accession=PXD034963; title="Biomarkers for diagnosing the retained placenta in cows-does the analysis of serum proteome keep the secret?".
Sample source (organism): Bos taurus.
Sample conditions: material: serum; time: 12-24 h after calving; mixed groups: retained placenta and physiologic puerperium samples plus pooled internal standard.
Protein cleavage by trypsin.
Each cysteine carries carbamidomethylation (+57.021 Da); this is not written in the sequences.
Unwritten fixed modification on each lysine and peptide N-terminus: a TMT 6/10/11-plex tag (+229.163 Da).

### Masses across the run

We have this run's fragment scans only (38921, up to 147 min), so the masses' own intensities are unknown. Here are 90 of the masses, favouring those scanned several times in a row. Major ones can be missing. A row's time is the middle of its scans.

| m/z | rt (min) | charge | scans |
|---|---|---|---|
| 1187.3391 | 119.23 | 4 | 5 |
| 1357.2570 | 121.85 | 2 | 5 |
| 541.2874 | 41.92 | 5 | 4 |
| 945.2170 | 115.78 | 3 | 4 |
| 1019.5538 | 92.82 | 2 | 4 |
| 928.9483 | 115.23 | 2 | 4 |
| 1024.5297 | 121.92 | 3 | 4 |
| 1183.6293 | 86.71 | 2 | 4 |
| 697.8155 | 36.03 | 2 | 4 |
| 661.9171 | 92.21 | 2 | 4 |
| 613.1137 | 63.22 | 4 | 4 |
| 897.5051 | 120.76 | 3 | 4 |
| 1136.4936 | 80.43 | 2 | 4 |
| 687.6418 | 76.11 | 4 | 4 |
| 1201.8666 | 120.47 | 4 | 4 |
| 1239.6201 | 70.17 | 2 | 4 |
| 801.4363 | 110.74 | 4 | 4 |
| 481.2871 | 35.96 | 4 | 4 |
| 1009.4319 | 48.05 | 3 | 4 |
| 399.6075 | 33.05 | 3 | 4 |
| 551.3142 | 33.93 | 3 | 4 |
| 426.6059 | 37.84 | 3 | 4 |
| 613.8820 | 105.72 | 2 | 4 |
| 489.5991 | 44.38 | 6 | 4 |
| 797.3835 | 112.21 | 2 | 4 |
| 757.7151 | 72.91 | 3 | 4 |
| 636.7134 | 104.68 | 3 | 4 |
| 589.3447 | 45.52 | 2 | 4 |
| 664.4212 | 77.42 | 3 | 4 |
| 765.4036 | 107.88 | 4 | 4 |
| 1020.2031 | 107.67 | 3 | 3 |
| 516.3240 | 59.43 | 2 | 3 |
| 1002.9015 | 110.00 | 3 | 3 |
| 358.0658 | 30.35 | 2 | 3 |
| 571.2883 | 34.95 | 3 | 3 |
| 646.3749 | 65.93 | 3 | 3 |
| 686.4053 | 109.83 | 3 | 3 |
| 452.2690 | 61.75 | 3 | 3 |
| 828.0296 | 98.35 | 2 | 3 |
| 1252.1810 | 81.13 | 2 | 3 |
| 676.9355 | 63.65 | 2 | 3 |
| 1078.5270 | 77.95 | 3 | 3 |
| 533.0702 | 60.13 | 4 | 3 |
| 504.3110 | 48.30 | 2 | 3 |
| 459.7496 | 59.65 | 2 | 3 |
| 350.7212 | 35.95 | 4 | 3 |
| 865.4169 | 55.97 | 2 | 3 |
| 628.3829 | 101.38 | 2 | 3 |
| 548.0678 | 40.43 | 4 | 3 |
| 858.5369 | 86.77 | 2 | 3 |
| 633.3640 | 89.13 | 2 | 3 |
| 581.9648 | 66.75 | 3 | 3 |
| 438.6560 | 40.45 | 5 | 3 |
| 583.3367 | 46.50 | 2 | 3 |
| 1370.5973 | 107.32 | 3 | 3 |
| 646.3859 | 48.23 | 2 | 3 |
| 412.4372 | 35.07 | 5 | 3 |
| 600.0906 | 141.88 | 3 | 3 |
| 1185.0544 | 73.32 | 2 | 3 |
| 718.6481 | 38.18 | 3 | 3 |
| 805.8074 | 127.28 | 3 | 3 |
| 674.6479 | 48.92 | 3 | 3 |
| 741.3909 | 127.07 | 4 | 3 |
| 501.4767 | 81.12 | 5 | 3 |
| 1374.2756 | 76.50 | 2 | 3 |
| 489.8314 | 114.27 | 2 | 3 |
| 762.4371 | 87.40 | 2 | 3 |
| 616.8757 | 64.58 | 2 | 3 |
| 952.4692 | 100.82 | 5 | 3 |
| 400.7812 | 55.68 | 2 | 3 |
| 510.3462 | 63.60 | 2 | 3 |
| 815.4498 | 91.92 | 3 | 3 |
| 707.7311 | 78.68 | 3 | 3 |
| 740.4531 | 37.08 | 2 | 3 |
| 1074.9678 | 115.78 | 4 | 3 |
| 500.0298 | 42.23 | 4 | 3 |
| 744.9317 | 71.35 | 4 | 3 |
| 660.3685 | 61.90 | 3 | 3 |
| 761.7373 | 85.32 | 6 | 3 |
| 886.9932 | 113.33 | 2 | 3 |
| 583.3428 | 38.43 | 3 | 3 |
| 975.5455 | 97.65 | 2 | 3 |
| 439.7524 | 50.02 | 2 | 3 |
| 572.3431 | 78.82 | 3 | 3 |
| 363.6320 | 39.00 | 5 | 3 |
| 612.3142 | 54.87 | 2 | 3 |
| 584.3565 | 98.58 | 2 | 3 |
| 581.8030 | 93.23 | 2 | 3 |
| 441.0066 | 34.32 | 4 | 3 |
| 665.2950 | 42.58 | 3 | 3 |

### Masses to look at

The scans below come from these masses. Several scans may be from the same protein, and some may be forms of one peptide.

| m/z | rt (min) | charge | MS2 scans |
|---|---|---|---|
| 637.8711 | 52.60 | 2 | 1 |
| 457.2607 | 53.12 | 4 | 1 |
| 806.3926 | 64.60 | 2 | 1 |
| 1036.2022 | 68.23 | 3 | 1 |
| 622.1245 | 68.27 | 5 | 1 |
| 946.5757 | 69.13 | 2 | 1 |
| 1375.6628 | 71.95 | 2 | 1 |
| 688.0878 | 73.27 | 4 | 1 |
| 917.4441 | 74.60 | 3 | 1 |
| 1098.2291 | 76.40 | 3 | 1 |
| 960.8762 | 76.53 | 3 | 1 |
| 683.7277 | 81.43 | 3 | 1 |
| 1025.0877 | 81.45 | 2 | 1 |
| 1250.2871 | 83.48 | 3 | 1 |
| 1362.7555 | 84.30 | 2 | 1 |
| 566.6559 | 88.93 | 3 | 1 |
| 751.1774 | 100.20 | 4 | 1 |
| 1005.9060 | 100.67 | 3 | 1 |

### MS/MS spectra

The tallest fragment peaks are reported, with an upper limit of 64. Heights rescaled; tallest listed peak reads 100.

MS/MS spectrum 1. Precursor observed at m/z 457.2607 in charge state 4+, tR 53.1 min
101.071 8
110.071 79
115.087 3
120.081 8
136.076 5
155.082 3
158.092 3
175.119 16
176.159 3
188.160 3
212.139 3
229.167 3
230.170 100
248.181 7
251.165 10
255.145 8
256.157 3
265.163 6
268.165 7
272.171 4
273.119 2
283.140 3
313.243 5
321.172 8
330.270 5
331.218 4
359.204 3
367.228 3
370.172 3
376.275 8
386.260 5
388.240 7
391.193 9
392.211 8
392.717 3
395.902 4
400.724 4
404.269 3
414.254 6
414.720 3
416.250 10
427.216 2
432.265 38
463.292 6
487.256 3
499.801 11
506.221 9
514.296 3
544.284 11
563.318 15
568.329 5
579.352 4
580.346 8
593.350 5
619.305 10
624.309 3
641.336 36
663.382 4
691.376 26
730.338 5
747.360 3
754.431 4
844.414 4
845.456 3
Peak assignments:
imm Q: 101.07
imm H: 110.07
imm F: 120.08
int. PG: 155.08
y1-NH3: 158.09
y1: 175.12
whole tag: 230.17
y2-NH3: 255.15
y2: 272.17
int. GQS: 273.12
int. PGQ: 283.14
y6^2+: 321.17
y3: 359.20
int. PGQS: 370.17
b5^3+: 395.90
b4^2+: 414.72
b1: 416.25
y7^2+: 499.80
y5: 544.28
b2: 563.32
y8^2+: 568.33
b5^2+: 593.35
y6-NH3: 624.31
y6: 641.34
a3: 663.38
b3: 691.38
ID: WFQHKPGQSPR [99%]
Protein: IGK protein (IGK, Q05B55)

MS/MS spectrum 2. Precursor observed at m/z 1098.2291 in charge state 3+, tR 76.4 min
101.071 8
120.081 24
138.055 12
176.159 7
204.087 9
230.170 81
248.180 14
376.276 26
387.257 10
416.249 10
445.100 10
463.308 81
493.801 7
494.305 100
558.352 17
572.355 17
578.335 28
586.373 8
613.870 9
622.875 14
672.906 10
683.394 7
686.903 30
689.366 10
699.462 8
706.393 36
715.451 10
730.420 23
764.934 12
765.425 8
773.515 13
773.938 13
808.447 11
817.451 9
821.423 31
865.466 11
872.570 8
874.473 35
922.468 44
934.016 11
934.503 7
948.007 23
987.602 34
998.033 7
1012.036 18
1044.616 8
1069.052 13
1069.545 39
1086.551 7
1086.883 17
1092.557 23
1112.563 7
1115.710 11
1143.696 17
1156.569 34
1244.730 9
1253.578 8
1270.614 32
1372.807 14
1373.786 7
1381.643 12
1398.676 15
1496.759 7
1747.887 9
Peak assignments:
imm Q: 101.07
imm F: 120.08
whole tag: 230.17
y1: 376.28
b2^2+: 387.26
b1: 416.25
y2: 463.31
b4^2+: 494.31
b6^2+: 572.36
y3: 578.34
b7-H2O^2+: 613.87
b7^2+: 622.88
b8^2+: 686.90
y4-NH3: 689.37
y4: 706.39
b9^2+: 730.42
b10-H2O^2+: 764.93
b10-NH3^2+: 765.43
b2: 773.52
b10^2+: 773.94
b11-H2O^2+: 808.45
b11^2+: 817.45
y5: 821.42
b12-H2O^2+: 865.47
b3: 872.57
b12^2+: 874.47
y6: 922.47
b13^2+: 948.01
b4: 987.60
b14^2+: 1012.04
b5: 1044.62
b15^2+: 1069.05
y7: 1069.55
precursor-NH3^3+: 1092.56
b16^2+: 1112.56
b6: 1143.70
y8: 1156.57
b7: 1244.73
y9-NH3: 1253.58
y9: 1270.61
b8: 1372.81
y10-NH3: 1381.64
y10: 1398.68
ID: WKVDGVTQSSSNFQNSFTDQDSK [99%]
Protein: IGK protein (IGK, Q05B55)

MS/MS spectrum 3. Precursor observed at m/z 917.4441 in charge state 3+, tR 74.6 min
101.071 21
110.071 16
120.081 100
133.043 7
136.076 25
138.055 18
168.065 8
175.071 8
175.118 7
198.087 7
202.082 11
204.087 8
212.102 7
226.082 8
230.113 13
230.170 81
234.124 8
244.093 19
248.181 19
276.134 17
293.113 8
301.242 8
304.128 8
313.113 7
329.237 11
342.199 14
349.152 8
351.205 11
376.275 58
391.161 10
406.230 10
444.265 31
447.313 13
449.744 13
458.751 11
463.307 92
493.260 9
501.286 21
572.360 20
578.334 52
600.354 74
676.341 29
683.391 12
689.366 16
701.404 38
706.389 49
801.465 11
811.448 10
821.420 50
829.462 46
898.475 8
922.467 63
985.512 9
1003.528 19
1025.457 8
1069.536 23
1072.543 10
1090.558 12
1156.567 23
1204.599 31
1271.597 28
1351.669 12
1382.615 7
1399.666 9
Against scan 2, this peptide measures about 542.35 Da lighter. The peaks in common include scan 2's y1, y2, y3, y4, y5, y6, y7 and y8.
Peak assignments:
imm Q: 101.07
imm F: 120.08
int. SS: 175.07
int. SN: 202.08
int. TQ-H2O: 212.10
int. TQ: 230.11
whole tag: 230.17
int. QN[+0.9840]: 244.09
int. FQ: 276.13
a1: 301.24
b1: 329.24
int. SNF: 349.15
y1: 376.28
int. FQN[+0.9840]: 391.16
b2: 444.27
y2: 463.31
b3: 501.29
a4: 572.36
y3: 578.33
b4: 600.35
b5-H2O: 683.39
y4-NH3: 689.37
b5: 701.40
y4: 706.39
a6: 801.47
b6-H2O: 811.45
y5: 821.42
b6: 829.46
b7-H2O: 898.48
y6: 922.47
b8-H2O: 985.51
b8: 1003.53
y16^2+: 1025.46
y7: 1069.54
b9-H2O: 1072.54
b9: 1090.56
y8: 1156.57
b10: 1204.60
y9: 1271.60
b11: 1351.67
y10-NH3: 1382.62
ID: VDGVTQSSSNFQN[+0.9840]SFTDQDSK [98%]
Protein: IGK protein (IGK, Q05B55)

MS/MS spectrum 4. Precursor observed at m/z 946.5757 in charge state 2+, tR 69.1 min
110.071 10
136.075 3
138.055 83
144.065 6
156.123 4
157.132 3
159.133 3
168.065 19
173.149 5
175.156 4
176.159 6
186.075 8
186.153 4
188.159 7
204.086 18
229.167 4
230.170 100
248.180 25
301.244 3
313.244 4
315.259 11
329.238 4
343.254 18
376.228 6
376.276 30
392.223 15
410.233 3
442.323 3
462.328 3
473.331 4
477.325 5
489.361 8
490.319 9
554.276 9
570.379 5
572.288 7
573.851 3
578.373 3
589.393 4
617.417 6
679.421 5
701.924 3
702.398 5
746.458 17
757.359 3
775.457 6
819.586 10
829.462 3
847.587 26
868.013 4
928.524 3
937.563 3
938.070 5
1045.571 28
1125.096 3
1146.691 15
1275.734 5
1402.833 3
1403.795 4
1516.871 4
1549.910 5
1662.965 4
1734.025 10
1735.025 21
Peak assignments:
whole tag: 230.17
a1: 315.26
b1: 343.25
y1: 376.28
a2: 462.33
y2: 489.36
b2: 490.32
b6^2+: 573.85
y3: 617.42
y8^2+: 701.92
b8^2+: 702.40
y4: 746.46
y9^2+: 775.46
a3: 819.59
b3: 847.59
precursor-H2O^2+: 937.56
precursor-NH3^2+: 938.07
y7: 1045.57
b6: 1146.69
b7: 1275.73
y8: 1402.83
b8: 1403.80
b9: 1516.87
y9: 1549.91
ID: LFKPSDEQLK [99%]
Protein: IGK protein (IGK, Q05B55)

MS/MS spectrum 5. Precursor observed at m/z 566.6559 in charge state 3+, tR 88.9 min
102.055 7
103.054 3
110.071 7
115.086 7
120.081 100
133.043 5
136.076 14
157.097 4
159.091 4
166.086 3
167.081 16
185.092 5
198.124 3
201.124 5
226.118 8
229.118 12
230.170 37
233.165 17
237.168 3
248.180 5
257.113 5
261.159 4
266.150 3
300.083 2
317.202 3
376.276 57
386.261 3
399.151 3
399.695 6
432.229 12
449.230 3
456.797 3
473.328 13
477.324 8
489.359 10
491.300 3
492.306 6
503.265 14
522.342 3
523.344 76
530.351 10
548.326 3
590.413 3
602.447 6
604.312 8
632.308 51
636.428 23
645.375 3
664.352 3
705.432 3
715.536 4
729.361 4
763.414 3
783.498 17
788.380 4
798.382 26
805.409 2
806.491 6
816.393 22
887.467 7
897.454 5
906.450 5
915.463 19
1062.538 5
Peak assignments:
imm E: 102.06
imm F: 120.08
int. PS-CO: 157.10
int. PS-H2O: 167.08
int. PS: 185.09
whole tag: 230.17
int. FL-CO: 233.17
int. FL: 261.16
b1: 317.20
y1: 376.28
b2: 432.23
b3: 503.27
y2: 523.34
a4: 604.31
b4: 632.31
y3: 636.43
b5: 729.36
y4: 783.50
b6-H2O: 798.38
b6: 816.39
a7: 887.47
b7-H2O: 897.45
b7: 915.46
b8: 1062.54
ID: SDAEPSVFLFK [99%]
Protein: IGK protein (IGK, Q05B55)

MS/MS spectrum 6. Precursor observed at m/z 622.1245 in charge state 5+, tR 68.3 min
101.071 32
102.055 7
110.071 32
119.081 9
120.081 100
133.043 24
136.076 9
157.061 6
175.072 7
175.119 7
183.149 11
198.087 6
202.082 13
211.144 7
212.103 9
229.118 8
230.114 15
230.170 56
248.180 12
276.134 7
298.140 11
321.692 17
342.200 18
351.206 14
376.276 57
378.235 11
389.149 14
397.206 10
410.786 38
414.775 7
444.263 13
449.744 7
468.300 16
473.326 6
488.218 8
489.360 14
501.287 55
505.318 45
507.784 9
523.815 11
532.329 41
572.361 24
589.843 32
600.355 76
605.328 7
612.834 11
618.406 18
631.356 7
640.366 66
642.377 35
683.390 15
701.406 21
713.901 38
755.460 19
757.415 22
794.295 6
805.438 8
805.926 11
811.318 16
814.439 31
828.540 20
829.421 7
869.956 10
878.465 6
Compared with scan 3, this peptide measures about 356.28 Da heavier. Shared peaks include scan 3's b2, b3, b4, b5 and y1.
Peak assignments:
imm Q: 101.07
imm F: 120.08
int. SS-H2O: 157.06
int. SS: 175.07
int. SN: 202.08
int. TQ-H2O: 212.10
int. TQ: 230.11
whole tag: 230.17
int. FQ: 276.13
y1: 376.28
y3^2+: 410.79
b2: 444.26
y4^2+: 468.30
b3: 501.29
y5-NH3^2+: 523.82
y5^2+: 532.33
a4: 572.36
y6^2+: 589.84
b4: 600.36
y7-H2O^2+: 631.36
y7^2+: 640.37
b5-H2O: 683.39
b5: 701.41
y8^2+: 713.90
y9^2+: 757.42
y10-H2O^2+: 805.44
y10-NH3^2+: 805.93
y10^2+: 814.44
y11-NH3^2+: 869.96
y11^2+: 878.47
ID: VDGVTQSSSNFQNSFTDQDSKK [99%]
Protein: IGK protein (IGK, Q05B55)

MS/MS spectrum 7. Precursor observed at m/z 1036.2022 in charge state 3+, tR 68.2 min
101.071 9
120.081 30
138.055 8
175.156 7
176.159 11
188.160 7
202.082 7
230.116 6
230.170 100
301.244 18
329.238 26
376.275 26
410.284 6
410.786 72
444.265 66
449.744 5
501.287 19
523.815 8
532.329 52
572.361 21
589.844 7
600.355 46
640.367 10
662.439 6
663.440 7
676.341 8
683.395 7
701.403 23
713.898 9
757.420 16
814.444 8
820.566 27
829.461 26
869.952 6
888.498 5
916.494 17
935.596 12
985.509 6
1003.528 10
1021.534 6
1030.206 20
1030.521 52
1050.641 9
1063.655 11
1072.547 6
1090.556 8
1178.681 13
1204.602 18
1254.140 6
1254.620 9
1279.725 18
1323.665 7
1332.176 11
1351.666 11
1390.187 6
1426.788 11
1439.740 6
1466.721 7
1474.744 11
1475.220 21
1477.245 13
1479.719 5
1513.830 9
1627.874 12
Same neutral mass as scan 6, in a different charge state and at about the same time. The peaks in common include that scan's y1, y3^2+, y5^2+, y6^2+, y7^2+, y8^2+, y9^2+ and y10^2+.
Peak assignments:
imm Q: 101.07
imm F: 120.08
int. SN: 202.08
int. TQ: 230.12
whole tag: 230.17
a1: 301.24
b1: 329.24
y1: 376.28
y3^2+: 410.79
b2: 444.27
b3: 501.29
y5-NH3^2+: 523.82
y5^2+: 532.33
a4: 572.36
y6^2+: 589.84
b4: 600.36
y7^2+: 640.37
b5-H2O: 683.40
b5: 701.40
y8^2+: 713.90
y9^2+: 757.42
y10^2+: 814.44
y3: 820.57
b6: 829.46
y11-NH3^2+: 869.95
a7: 888.50
b7: 916.49
y4: 935.60
b8-H2O: 985.51
b8: 1003.53
precursor-H2O^3+: 1030.21
precursor-NH3^3+: 1030.52
y5: 1063.66
b9-H2O: 1072.55
b9: 1090.56
y6: 1178.68
b10: 1204.60
y7: 1279.73
y20-NH3^2+: 1323.67
y20^2+: 1332.18
b11: 1351.67
y8: 1426.79
b12: 1479.72
y9: 1513.83
y10: 1627.87
ID: VDGVTQSSSNFQNSFTDQDSKK [99%]
Protein: IGK protein (IGK, Q05B55)

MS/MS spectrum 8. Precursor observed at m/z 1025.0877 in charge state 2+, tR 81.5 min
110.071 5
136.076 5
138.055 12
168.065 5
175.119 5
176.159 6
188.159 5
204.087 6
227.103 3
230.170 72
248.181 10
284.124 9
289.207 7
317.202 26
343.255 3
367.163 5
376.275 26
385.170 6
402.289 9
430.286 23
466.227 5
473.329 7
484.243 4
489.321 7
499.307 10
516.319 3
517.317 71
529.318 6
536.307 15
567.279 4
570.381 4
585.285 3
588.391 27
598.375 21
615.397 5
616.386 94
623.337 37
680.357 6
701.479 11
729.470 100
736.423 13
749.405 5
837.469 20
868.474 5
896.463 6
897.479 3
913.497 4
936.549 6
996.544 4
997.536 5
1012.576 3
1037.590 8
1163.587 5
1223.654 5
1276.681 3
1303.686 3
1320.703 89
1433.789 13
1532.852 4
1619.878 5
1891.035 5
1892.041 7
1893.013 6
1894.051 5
Peak assignments:
whole tag: 230.17
int. PGE: 284.12
a1: 289.21
b1: 317.20
y1: 376.28
int. PGET: 385.17
a2: 402.29
b2: 430.29
int. PGETV: 484.24
a3: 489.32
b3-H2O: 499.31
b3: 517.32
y2: 536.31
int. PGETVT: 585.29
a4: 588.39
b4-H2O: 598.38
b4: 616.39
y3: 623.34
a5: 701.48
b5: 729.47
y4: 736.42
y5: 837.47
y7: 1037.59
y9: 1223.65
y10-NH3: 1303.69
y10: 1320.70
y11: 1433.79
y12: 1532.85
y13: 1619.88
ID: SLSVIPGETVTISCK [99%]
Protein: IGK protein (IGK, Q05B55)

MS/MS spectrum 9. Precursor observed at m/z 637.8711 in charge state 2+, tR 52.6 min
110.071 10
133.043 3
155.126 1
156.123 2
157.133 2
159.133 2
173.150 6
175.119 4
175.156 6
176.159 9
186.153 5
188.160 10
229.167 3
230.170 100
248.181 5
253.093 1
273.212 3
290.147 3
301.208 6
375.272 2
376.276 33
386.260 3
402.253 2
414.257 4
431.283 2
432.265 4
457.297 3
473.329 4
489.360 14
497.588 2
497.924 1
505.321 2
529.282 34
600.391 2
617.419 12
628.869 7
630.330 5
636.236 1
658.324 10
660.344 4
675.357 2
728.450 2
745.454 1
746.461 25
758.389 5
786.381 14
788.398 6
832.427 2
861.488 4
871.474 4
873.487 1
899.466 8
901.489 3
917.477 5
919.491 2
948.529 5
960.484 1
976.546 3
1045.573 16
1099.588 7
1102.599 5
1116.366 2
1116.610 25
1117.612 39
Against scan 4, this peptide measures about 617.41 Da lighter. The peaks in common include that scan's y1, y2, y3 and y4. Moved by the same mass: scan 4's b6 to 529.28 (b3 here), b7 to 658.32 (b4 here), b8 to 786.38 (b5 here), b9 to 899.47 (b6 here).
Peak assignments:
whole tag: 230.17
y1: 376.28
a2: 386.26
b2: 414.26
y2: 489.36
b3: 529.28
y3-NH3: 600.39
y3: 617.42
precursor-H2O^2+: 628.87
a4: 630.33
b4: 658.32
y4-H2O: 728.45
y4: 746.46
a5: 758.39
b5: 786.38
y5: 861.49
a6: 871.47
b6: 899.47
y6: 948.53
ID: PSDEQLK [99%]
Protein: IGK protein (IGK, Q05B55)

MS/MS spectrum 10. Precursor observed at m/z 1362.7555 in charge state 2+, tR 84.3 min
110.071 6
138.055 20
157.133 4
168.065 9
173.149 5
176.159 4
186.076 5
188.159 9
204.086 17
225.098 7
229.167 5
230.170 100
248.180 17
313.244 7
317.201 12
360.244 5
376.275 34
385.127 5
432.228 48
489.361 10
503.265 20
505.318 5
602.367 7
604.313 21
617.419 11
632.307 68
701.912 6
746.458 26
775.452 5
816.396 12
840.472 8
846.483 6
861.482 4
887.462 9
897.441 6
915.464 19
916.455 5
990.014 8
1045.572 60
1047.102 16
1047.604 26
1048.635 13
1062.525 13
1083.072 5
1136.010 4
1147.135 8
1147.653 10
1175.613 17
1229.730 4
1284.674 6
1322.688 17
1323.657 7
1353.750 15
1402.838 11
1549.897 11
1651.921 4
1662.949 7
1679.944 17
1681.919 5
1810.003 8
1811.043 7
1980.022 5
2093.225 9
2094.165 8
Relative to scan 4, this peptide measures about 832.36 Da heavier. Shared peaks include that scan's y1, y2, y3, y4, y7, y8, y9 and y9^2+. Shifted by that mass, divided by the ion's charge: that scan's b1 to 1175.61 (b9 here), b2 to 1322.69 (b10 here), b3 to 1679.94 (b11 here), b6^2+ to 990.01 (b14^2+ here).
Peak assignments:
whole tag: 230.17
b1: 317.20
y1: 376.28
b2: 432.23
y2: 489.36
b3: 503.27
a4: 604.31
y3: 617.42
b4: 632.31
y4: 746.46
y9^2+: 775.45
b6: 816.40
b11^2+: 840.47
y5: 861.48
a7: 887.46
b7-H2O: 897.44
b7: 915.46
b14^2+: 990.01
y7: 1045.57
y14^2+: 1047.10
y14^2+ isotope: 1047.60
b8: 1062.53
y16^2+: 1147.14
b9: 1175.61
b10: 1322.69
precursor-H2O^2+: 1353.75
y8: 1402.84
y9: 1549.90
b11: 1679.94
y14: 2093.23
ID: SDAEPSVFLFKPSDEQLK [99%]
Protein: IGK protein (IGK, Q05B55)

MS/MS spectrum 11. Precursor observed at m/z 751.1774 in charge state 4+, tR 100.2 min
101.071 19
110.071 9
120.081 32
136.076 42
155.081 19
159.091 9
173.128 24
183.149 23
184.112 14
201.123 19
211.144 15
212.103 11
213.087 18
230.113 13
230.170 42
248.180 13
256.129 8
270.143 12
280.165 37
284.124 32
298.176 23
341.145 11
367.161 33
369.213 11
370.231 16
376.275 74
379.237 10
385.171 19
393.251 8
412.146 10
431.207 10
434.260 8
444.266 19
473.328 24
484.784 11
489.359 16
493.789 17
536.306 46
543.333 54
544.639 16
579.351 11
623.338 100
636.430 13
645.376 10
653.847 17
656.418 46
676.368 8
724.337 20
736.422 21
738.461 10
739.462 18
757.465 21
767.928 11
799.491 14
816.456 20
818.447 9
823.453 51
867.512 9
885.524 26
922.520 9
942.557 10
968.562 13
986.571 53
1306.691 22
Peak assignments:
imm Q: 101.07
int. PG: 155.08
int. LS-CO: 173.13
int. PL-CO: 183.15
int. LS: 201.12
int. PL: 211.14
int. TQ-H2O: 212.10
int. TQ: 230.11
whole tag: 230.17
int. PLS-H2O: 280.17
int. PGE: 284.12
int. PLS: 298.18
y1: 376.28
int. PGET: 385.17
b2: 444.27
y2: 536.31
b3: 543.33
y3: 623.34
y10^2+: 653.85
b4: 656.42
y4: 736.42
b5-H2O: 739.46
b5: 757.47
y5: 823.45
b6-H2O: 867.51
b6: 885.52
y6: 922.52
b7-H2O: 968.56
b7: 986.57
y10: 1306.69
ID: DVVLTQTPLSLSVIPGETVSISCK [99%]
Protein: a variant or close relative of IGK protein (IGK, Q05B55)

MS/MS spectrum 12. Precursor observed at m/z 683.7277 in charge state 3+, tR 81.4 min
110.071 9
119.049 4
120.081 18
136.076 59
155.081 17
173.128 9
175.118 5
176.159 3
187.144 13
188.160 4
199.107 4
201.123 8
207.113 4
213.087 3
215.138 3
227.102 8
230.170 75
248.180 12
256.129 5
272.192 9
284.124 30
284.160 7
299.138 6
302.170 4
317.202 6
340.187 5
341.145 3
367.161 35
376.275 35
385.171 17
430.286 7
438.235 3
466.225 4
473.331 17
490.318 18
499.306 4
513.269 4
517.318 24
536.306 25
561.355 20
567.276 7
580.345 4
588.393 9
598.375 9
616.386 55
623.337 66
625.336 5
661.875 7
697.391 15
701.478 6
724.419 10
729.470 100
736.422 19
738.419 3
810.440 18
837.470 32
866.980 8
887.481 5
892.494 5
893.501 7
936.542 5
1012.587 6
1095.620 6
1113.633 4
Same neutral mass as scan 8, in a different charge state and at about the same time. Recurring here: scan 8's b3, b4, b5, y1, y2, y3, y4 and y5.
Peak assignments:
int. PG: 155.08
int. LS-CO: 173.13
int. TI-CO: 187.14
int. LS: 201.12
int. TI: 215.14
whole tag: 230.17
int. PGE: 284.12
int. TVT-H2O: 284.16
int. TVT: 302.17
b1: 317.20
y1: 376.28
int. PGET: 385.17
b2: 430.29
b3-H2O: 499.31
b3: 517.32
y2: 536.31
a4: 588.39
b4-H2O: 598.38
b4: 616.39
y3: 623.34
a5: 701.48
b5: 729.47
y4: 736.42
y13^2+: 810.44
y5: 837.47
y14^2+: 866.98
y6: 936.54
b8: 1012.59
b9-H2O: 1095.62
b9: 1113.63
ID: SLSVIPGETVTISCK [99%]
Protein: IGK protein (IGK, Q05B55)

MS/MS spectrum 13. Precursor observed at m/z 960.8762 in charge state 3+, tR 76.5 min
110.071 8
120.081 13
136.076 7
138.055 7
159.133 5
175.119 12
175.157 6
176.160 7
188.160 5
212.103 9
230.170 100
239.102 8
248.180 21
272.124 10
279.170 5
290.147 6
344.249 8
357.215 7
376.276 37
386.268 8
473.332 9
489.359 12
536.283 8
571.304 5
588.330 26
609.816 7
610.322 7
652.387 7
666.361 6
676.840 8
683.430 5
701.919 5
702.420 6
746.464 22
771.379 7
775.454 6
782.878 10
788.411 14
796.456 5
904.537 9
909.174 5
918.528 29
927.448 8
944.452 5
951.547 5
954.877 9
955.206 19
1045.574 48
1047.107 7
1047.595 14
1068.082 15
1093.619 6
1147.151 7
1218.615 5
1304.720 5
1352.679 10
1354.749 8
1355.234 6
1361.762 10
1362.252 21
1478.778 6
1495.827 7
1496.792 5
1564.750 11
Compared with scan 10, the neutral mass is about 156.11 Da heavier. Shared peaks include that scan's y1, y2, y4, y7, y9^2+, y14^2+ and y16^2+. Shifted by that mass, divided by the ion's charge: that scan's b2 to 588.33 (b3 here), b4 to 788.41 (b5 here), b10 to 1478.78 (b11 here), b11^2+ to 918.53 (b12^2+ here), b14^2+ to 1068.08 (b15^2+ here).
Peak assignments:
imm F: 120.08
whole tag: 230.17
y1: 376.28
b1: 386.27
y2: 489.36
b8^2+: 536.28
b3-NH3: 571.30
b3: 588.33
b9^2+: 609.82
b9^2+ isotope: 610.32
b10^2+: 666.36
y8^2+: 701.92
y8^2+ isotope: 702.42
y4: 746.46
b5-NH3: 771.38
y9^2+: 775.45
b5: 788.41
b12^2+: 918.53
precursor-H2O^3+: 954.88
precursor-NH3^3+: 955.21
y7: 1045.57
y14^2+: 1047.11
b15^2+: 1068.08
y16^2+: 1147.15
b11: 1478.78
ID: RSDAEPSVFLFKPSDEQLK [99%]
Protein: IGK protein (IGK, Q05B55)

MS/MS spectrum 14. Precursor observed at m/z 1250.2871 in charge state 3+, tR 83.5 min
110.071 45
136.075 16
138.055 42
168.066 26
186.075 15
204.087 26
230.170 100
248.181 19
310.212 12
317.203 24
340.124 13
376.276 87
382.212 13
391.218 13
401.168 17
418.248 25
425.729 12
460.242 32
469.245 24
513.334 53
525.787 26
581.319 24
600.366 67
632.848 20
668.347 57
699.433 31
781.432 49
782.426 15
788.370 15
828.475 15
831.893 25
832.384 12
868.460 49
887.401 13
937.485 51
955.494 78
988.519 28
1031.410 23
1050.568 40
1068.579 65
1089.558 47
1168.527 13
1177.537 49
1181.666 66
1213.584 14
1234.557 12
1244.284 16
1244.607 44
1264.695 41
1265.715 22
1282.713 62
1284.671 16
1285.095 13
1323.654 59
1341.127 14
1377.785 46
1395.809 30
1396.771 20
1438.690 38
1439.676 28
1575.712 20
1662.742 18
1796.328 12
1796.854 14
Peak assignments:
imm H: 110.07
imm Y: 136.08
whole tag: 230.17
b1: 317.20
int. SHD: 340.12
y1: 376.28
int. PSSE: 401.17
b2: 418.25
y2: 513.33
b3: 581.32
y3: 600.37
b4: 668.35
y4: 699.43
b5: 781.43
y11^2+: 788.37
y5: 828.48
y12^2+: 831.89
b6: 868.46
y13-NH3^2+: 887.40
b7-H2O: 937.49
b7: 955.49
y6: 988.52
b8-H2O: 1050.57
b8: 1068.58
y7: 1089.56
y18-H2O^2+: 1168.53
y18^2+: 1177.54
b9: 1181.67
b20^2+: 1213.58
precursor-H2O^3+: 1244.28
precursor-NH3^3+: 1244.61
b10-H2O: 1264.70
b10: 1282.71
y9: 1323.65
y21^2+: 1341.13
b11-H2O: 1377.79
b11: 1395.81
y10: 1438.69
y11: 1575.71
y12: 1662.74
ID: STYSLSSILTLPSSEYQSHDAYTCEVSHK [99%]
Protein: IGK protein (IGK, Q05B55)

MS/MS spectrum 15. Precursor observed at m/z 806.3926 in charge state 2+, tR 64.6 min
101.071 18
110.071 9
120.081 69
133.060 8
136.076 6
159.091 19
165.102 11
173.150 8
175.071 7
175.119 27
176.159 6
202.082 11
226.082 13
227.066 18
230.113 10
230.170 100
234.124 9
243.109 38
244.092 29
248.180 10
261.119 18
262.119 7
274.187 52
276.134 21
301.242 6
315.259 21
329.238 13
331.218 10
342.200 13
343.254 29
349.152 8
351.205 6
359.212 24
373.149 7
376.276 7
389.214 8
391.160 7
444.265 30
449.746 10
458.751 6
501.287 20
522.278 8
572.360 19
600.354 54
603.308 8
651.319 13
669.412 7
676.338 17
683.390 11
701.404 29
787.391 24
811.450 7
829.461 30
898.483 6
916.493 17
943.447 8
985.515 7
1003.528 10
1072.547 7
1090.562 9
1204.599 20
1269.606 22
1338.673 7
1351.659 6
Compared with scan 7, the neutral mass is about 1494.81 Da lighter. The peaks in common include that scan's b4, b5, b6, b7, b8, b9, b10 and b11. Shifted by that mass: scan 7's y10 to 133.06 (y1 here).
Peak assignments:
imm Q: 101.07
imm F: 120.08
y1: 133.06
whole tag: 230.17
y2-H2O: 243.11
y2-NH3: 244.09
y2: 261.12
a1: 301.24
b1: 329.24
int. SNF: 349.15
y3-NH3: 391.16
b2: 444.27
b3: 501.29
a4: 572.36
b4: 600.35
b5-H2O: 683.39
b5: 701.40
b6-H2O: 811.45
b6: 829.46
b7-H2O: 898.48
b7: 916.49
b8-H2O: 985.52
b8: 1003.53
b9-H2O: 1072.55
b9: 1090.56
b10: 1204.60
b11: 1351.66
ID: VDGVTQSSSNFQN [99%]
Protein: IGK protein (IGK, Q05B55)

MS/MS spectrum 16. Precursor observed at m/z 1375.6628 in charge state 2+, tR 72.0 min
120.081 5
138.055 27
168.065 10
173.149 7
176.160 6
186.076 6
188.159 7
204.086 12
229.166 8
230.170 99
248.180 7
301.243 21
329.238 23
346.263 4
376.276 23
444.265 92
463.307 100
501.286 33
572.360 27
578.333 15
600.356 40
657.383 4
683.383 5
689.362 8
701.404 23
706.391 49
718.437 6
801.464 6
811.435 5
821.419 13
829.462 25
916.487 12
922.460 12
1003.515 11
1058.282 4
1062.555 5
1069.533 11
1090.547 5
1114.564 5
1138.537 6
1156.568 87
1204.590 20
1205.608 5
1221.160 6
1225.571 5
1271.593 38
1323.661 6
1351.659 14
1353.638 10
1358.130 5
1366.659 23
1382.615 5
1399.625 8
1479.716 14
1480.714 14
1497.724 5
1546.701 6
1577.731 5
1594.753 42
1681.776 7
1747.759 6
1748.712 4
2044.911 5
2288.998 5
The same neutral mass as scan 3, in a different charge state, but 3 min earlier. Recurring here: scan 3's y2, y3, y4, y5, y6, y7, y8 and y9.
Peak assignments:
imm F: 120.08
whole tag: 230.17
a1: 301.24
b1: 329.24
y1: 376.28
b2: 444.27
y2: 463.31
b3: 501.29
a4: 572.36
y3: 578.33
b4: 600.36
b5-H2O: 683.38
y4-NH3: 689.36
b5: 701.40
y4: 706.39
a6: 801.46
b6-H2O: 811.44
y5: 821.42
b6: 829.46
b7: 916.49
y6: 922.46
b8: 1003.52
a9: 1062.56
y7: 1069.53
b9: 1090.55
y8-H2O: 1138.54
y8: 1156.57
b10: 1204.59
y9: 1271.59
a11: 1323.66
b11: 1351.66
precursor-H2O^2+: 1366.66
y10-NH3: 1382.62
b12: 1479.72
b12 isotope: 1480.71
y11: 1546.70
b13-NH3: 1577.73
b13: 1594.75
b14: 1681.78
b17: 2044.91
ID: VDGVTQSSSNFQN[+0.9840]SFTDQDSK [99%]
Protein: IGK protein (IGK, Q05B55)

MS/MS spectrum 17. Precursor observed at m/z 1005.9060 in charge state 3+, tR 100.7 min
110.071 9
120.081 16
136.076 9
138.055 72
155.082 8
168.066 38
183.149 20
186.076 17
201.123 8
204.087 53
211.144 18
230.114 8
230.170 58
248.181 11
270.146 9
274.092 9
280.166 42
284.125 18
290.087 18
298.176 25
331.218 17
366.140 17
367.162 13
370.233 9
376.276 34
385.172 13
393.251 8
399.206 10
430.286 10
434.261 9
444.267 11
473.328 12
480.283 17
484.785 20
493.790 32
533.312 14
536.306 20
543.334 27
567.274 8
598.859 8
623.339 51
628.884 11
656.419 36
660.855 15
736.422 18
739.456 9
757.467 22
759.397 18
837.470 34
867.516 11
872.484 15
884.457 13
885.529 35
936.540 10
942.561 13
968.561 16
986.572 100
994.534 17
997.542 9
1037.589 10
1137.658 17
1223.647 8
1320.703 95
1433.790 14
Compared with scan 12, the neutral mass is about 966.53 Da heavier. Recurring here: that scan's y1, y2, y3, y4, y5 and y6.
Peak assignments:
int. PG: 155.08
int. PL-CO: 183.15
int. LS: 201.12
int. PL: 211.14
int. TQ: 230.11
whole tag: 230.17
int. PLS-H2O: 280.17
int. PGE: 284.13
int. PLS: 298.18
y1: 376.28
int. PGET: 385.17
b2: 444.27
y2: 536.31
b3: 543.33
y3: 623.34
b4: 656.42
y10^2+: 660.86
y4: 736.42
b5-H2O: 739.46
b5: 757.47
y5: 837.47
b6-H2O: 867.52
b6: 885.53
y6: 936.54
b7-H2O: 968.56
b7: 986.57
y7: 1037.59
y9: 1223.65
y10: 1320.70
y11: 1433.79
ID: DVVLTQTPLSLSVIPGETVTISCK [99%]
Protein: IGK protein (IGK, Q05B55)

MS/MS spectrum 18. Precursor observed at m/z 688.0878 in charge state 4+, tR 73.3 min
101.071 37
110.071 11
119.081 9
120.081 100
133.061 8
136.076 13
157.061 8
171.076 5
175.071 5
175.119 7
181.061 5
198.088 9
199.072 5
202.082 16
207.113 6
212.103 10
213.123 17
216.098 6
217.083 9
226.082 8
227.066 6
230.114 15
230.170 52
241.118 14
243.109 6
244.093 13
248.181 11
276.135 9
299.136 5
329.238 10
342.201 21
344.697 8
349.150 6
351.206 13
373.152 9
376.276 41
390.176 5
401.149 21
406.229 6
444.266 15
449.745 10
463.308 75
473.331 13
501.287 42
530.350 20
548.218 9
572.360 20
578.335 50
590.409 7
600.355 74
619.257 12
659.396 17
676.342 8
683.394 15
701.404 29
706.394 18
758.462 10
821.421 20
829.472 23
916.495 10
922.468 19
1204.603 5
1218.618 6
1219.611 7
Relative to scan 3, this peptide measures about 0.99 Da lighter. Shared peaks include scan 3's b5, b10, y1, y2, y3, y4, y5 and y6.
Peak assignments:
imm Q: 101.07
imm F: 120.08
int. SS-H2O: 157.06
int. SS: 175.07
int. QS-H2O: 198.09
int. TD-H2O: 199.07
int. SN: 202.08
int. TQ-H2O: 212.10
int. QS: 216.10
int. TD: 217.08
int. TQ: 230.11
whole tag: 230.17
int. QN: 243.11
int. DQ: 244.09
int. FQ: 276.14
b1: 329.24
y4-H2O^2+: 344.70
int. SNF: 349.15
y1: 376.28
int. NFQ: 390.18
b2: 444.27
y2: 463.31
b3: 501.29
a4: 572.36
y3: 578.34
b4: 600.36
b5-H2O: 683.39
b5: 701.40
y4: 706.39
y5: 821.42
b7: 916.50
y6: 922.47
b10: 1204.60
ID: VDGVTQSSSNFQNSFTDQDSK [99%]
Protein: IGK protein (IGK, Q05B55)

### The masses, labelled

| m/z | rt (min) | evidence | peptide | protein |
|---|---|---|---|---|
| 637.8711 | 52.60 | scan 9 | PSDEQLK | IGK |
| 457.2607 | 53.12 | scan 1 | WFQHKPGQSPR | IGK |
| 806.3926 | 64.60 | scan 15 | VDGVTQSSSNFQN | IGK |
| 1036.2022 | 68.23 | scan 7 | VDGVTQSSSNFQNSFTDQDSKK | IGK |
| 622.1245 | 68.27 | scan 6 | VDGVTQSSSNFQNSFTDQDSKK | IGK |
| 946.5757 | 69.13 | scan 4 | LFKPSDEQLK | IGK |
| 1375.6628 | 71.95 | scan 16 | VDGVTQSSSNFQN[+0.9840]SFTDQDSK | IGK |
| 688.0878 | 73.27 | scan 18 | VDGVTQSSSNFQNSFTDQDSK | IGK |
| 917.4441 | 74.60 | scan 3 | VDGVTQSSSNFQN[+0.9840]SFTDQDSK | IGK |
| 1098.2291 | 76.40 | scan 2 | WKVDGVTQSSSNFQNSFTDQDSK | IGK |
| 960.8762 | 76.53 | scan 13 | RSDAEPSVFLFKPSDEQLK | IGK |
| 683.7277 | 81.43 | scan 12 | SLSVIPGETVTISCK | IGK |
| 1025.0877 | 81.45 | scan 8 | SLSVIPGETVTISCK | IGK |
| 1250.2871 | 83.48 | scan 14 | STYSLSSILTLPSSEYQSHDAYTCEVSHK | IGK |
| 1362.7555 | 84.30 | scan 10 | SDAEPSVFLFKPSDEQLK | IGK |
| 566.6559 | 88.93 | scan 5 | SDAEPSVFLFK | IGK |
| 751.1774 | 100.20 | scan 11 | DVVLTQTPLSLSVIPGETVSISCK | a variant or close relative of IGK |
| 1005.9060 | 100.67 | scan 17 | DVVLTQTPLSLSVIPGETVTISCK | IGK |

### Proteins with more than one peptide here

- Scans 1, 2, 3, 4, 5, 6, 7, 8, 9, 10, 11, 12, 13, 14, 15, 16, 17 and 18: 14 peptides of IGK protein (IGK, Q05B55) or of its close relatives.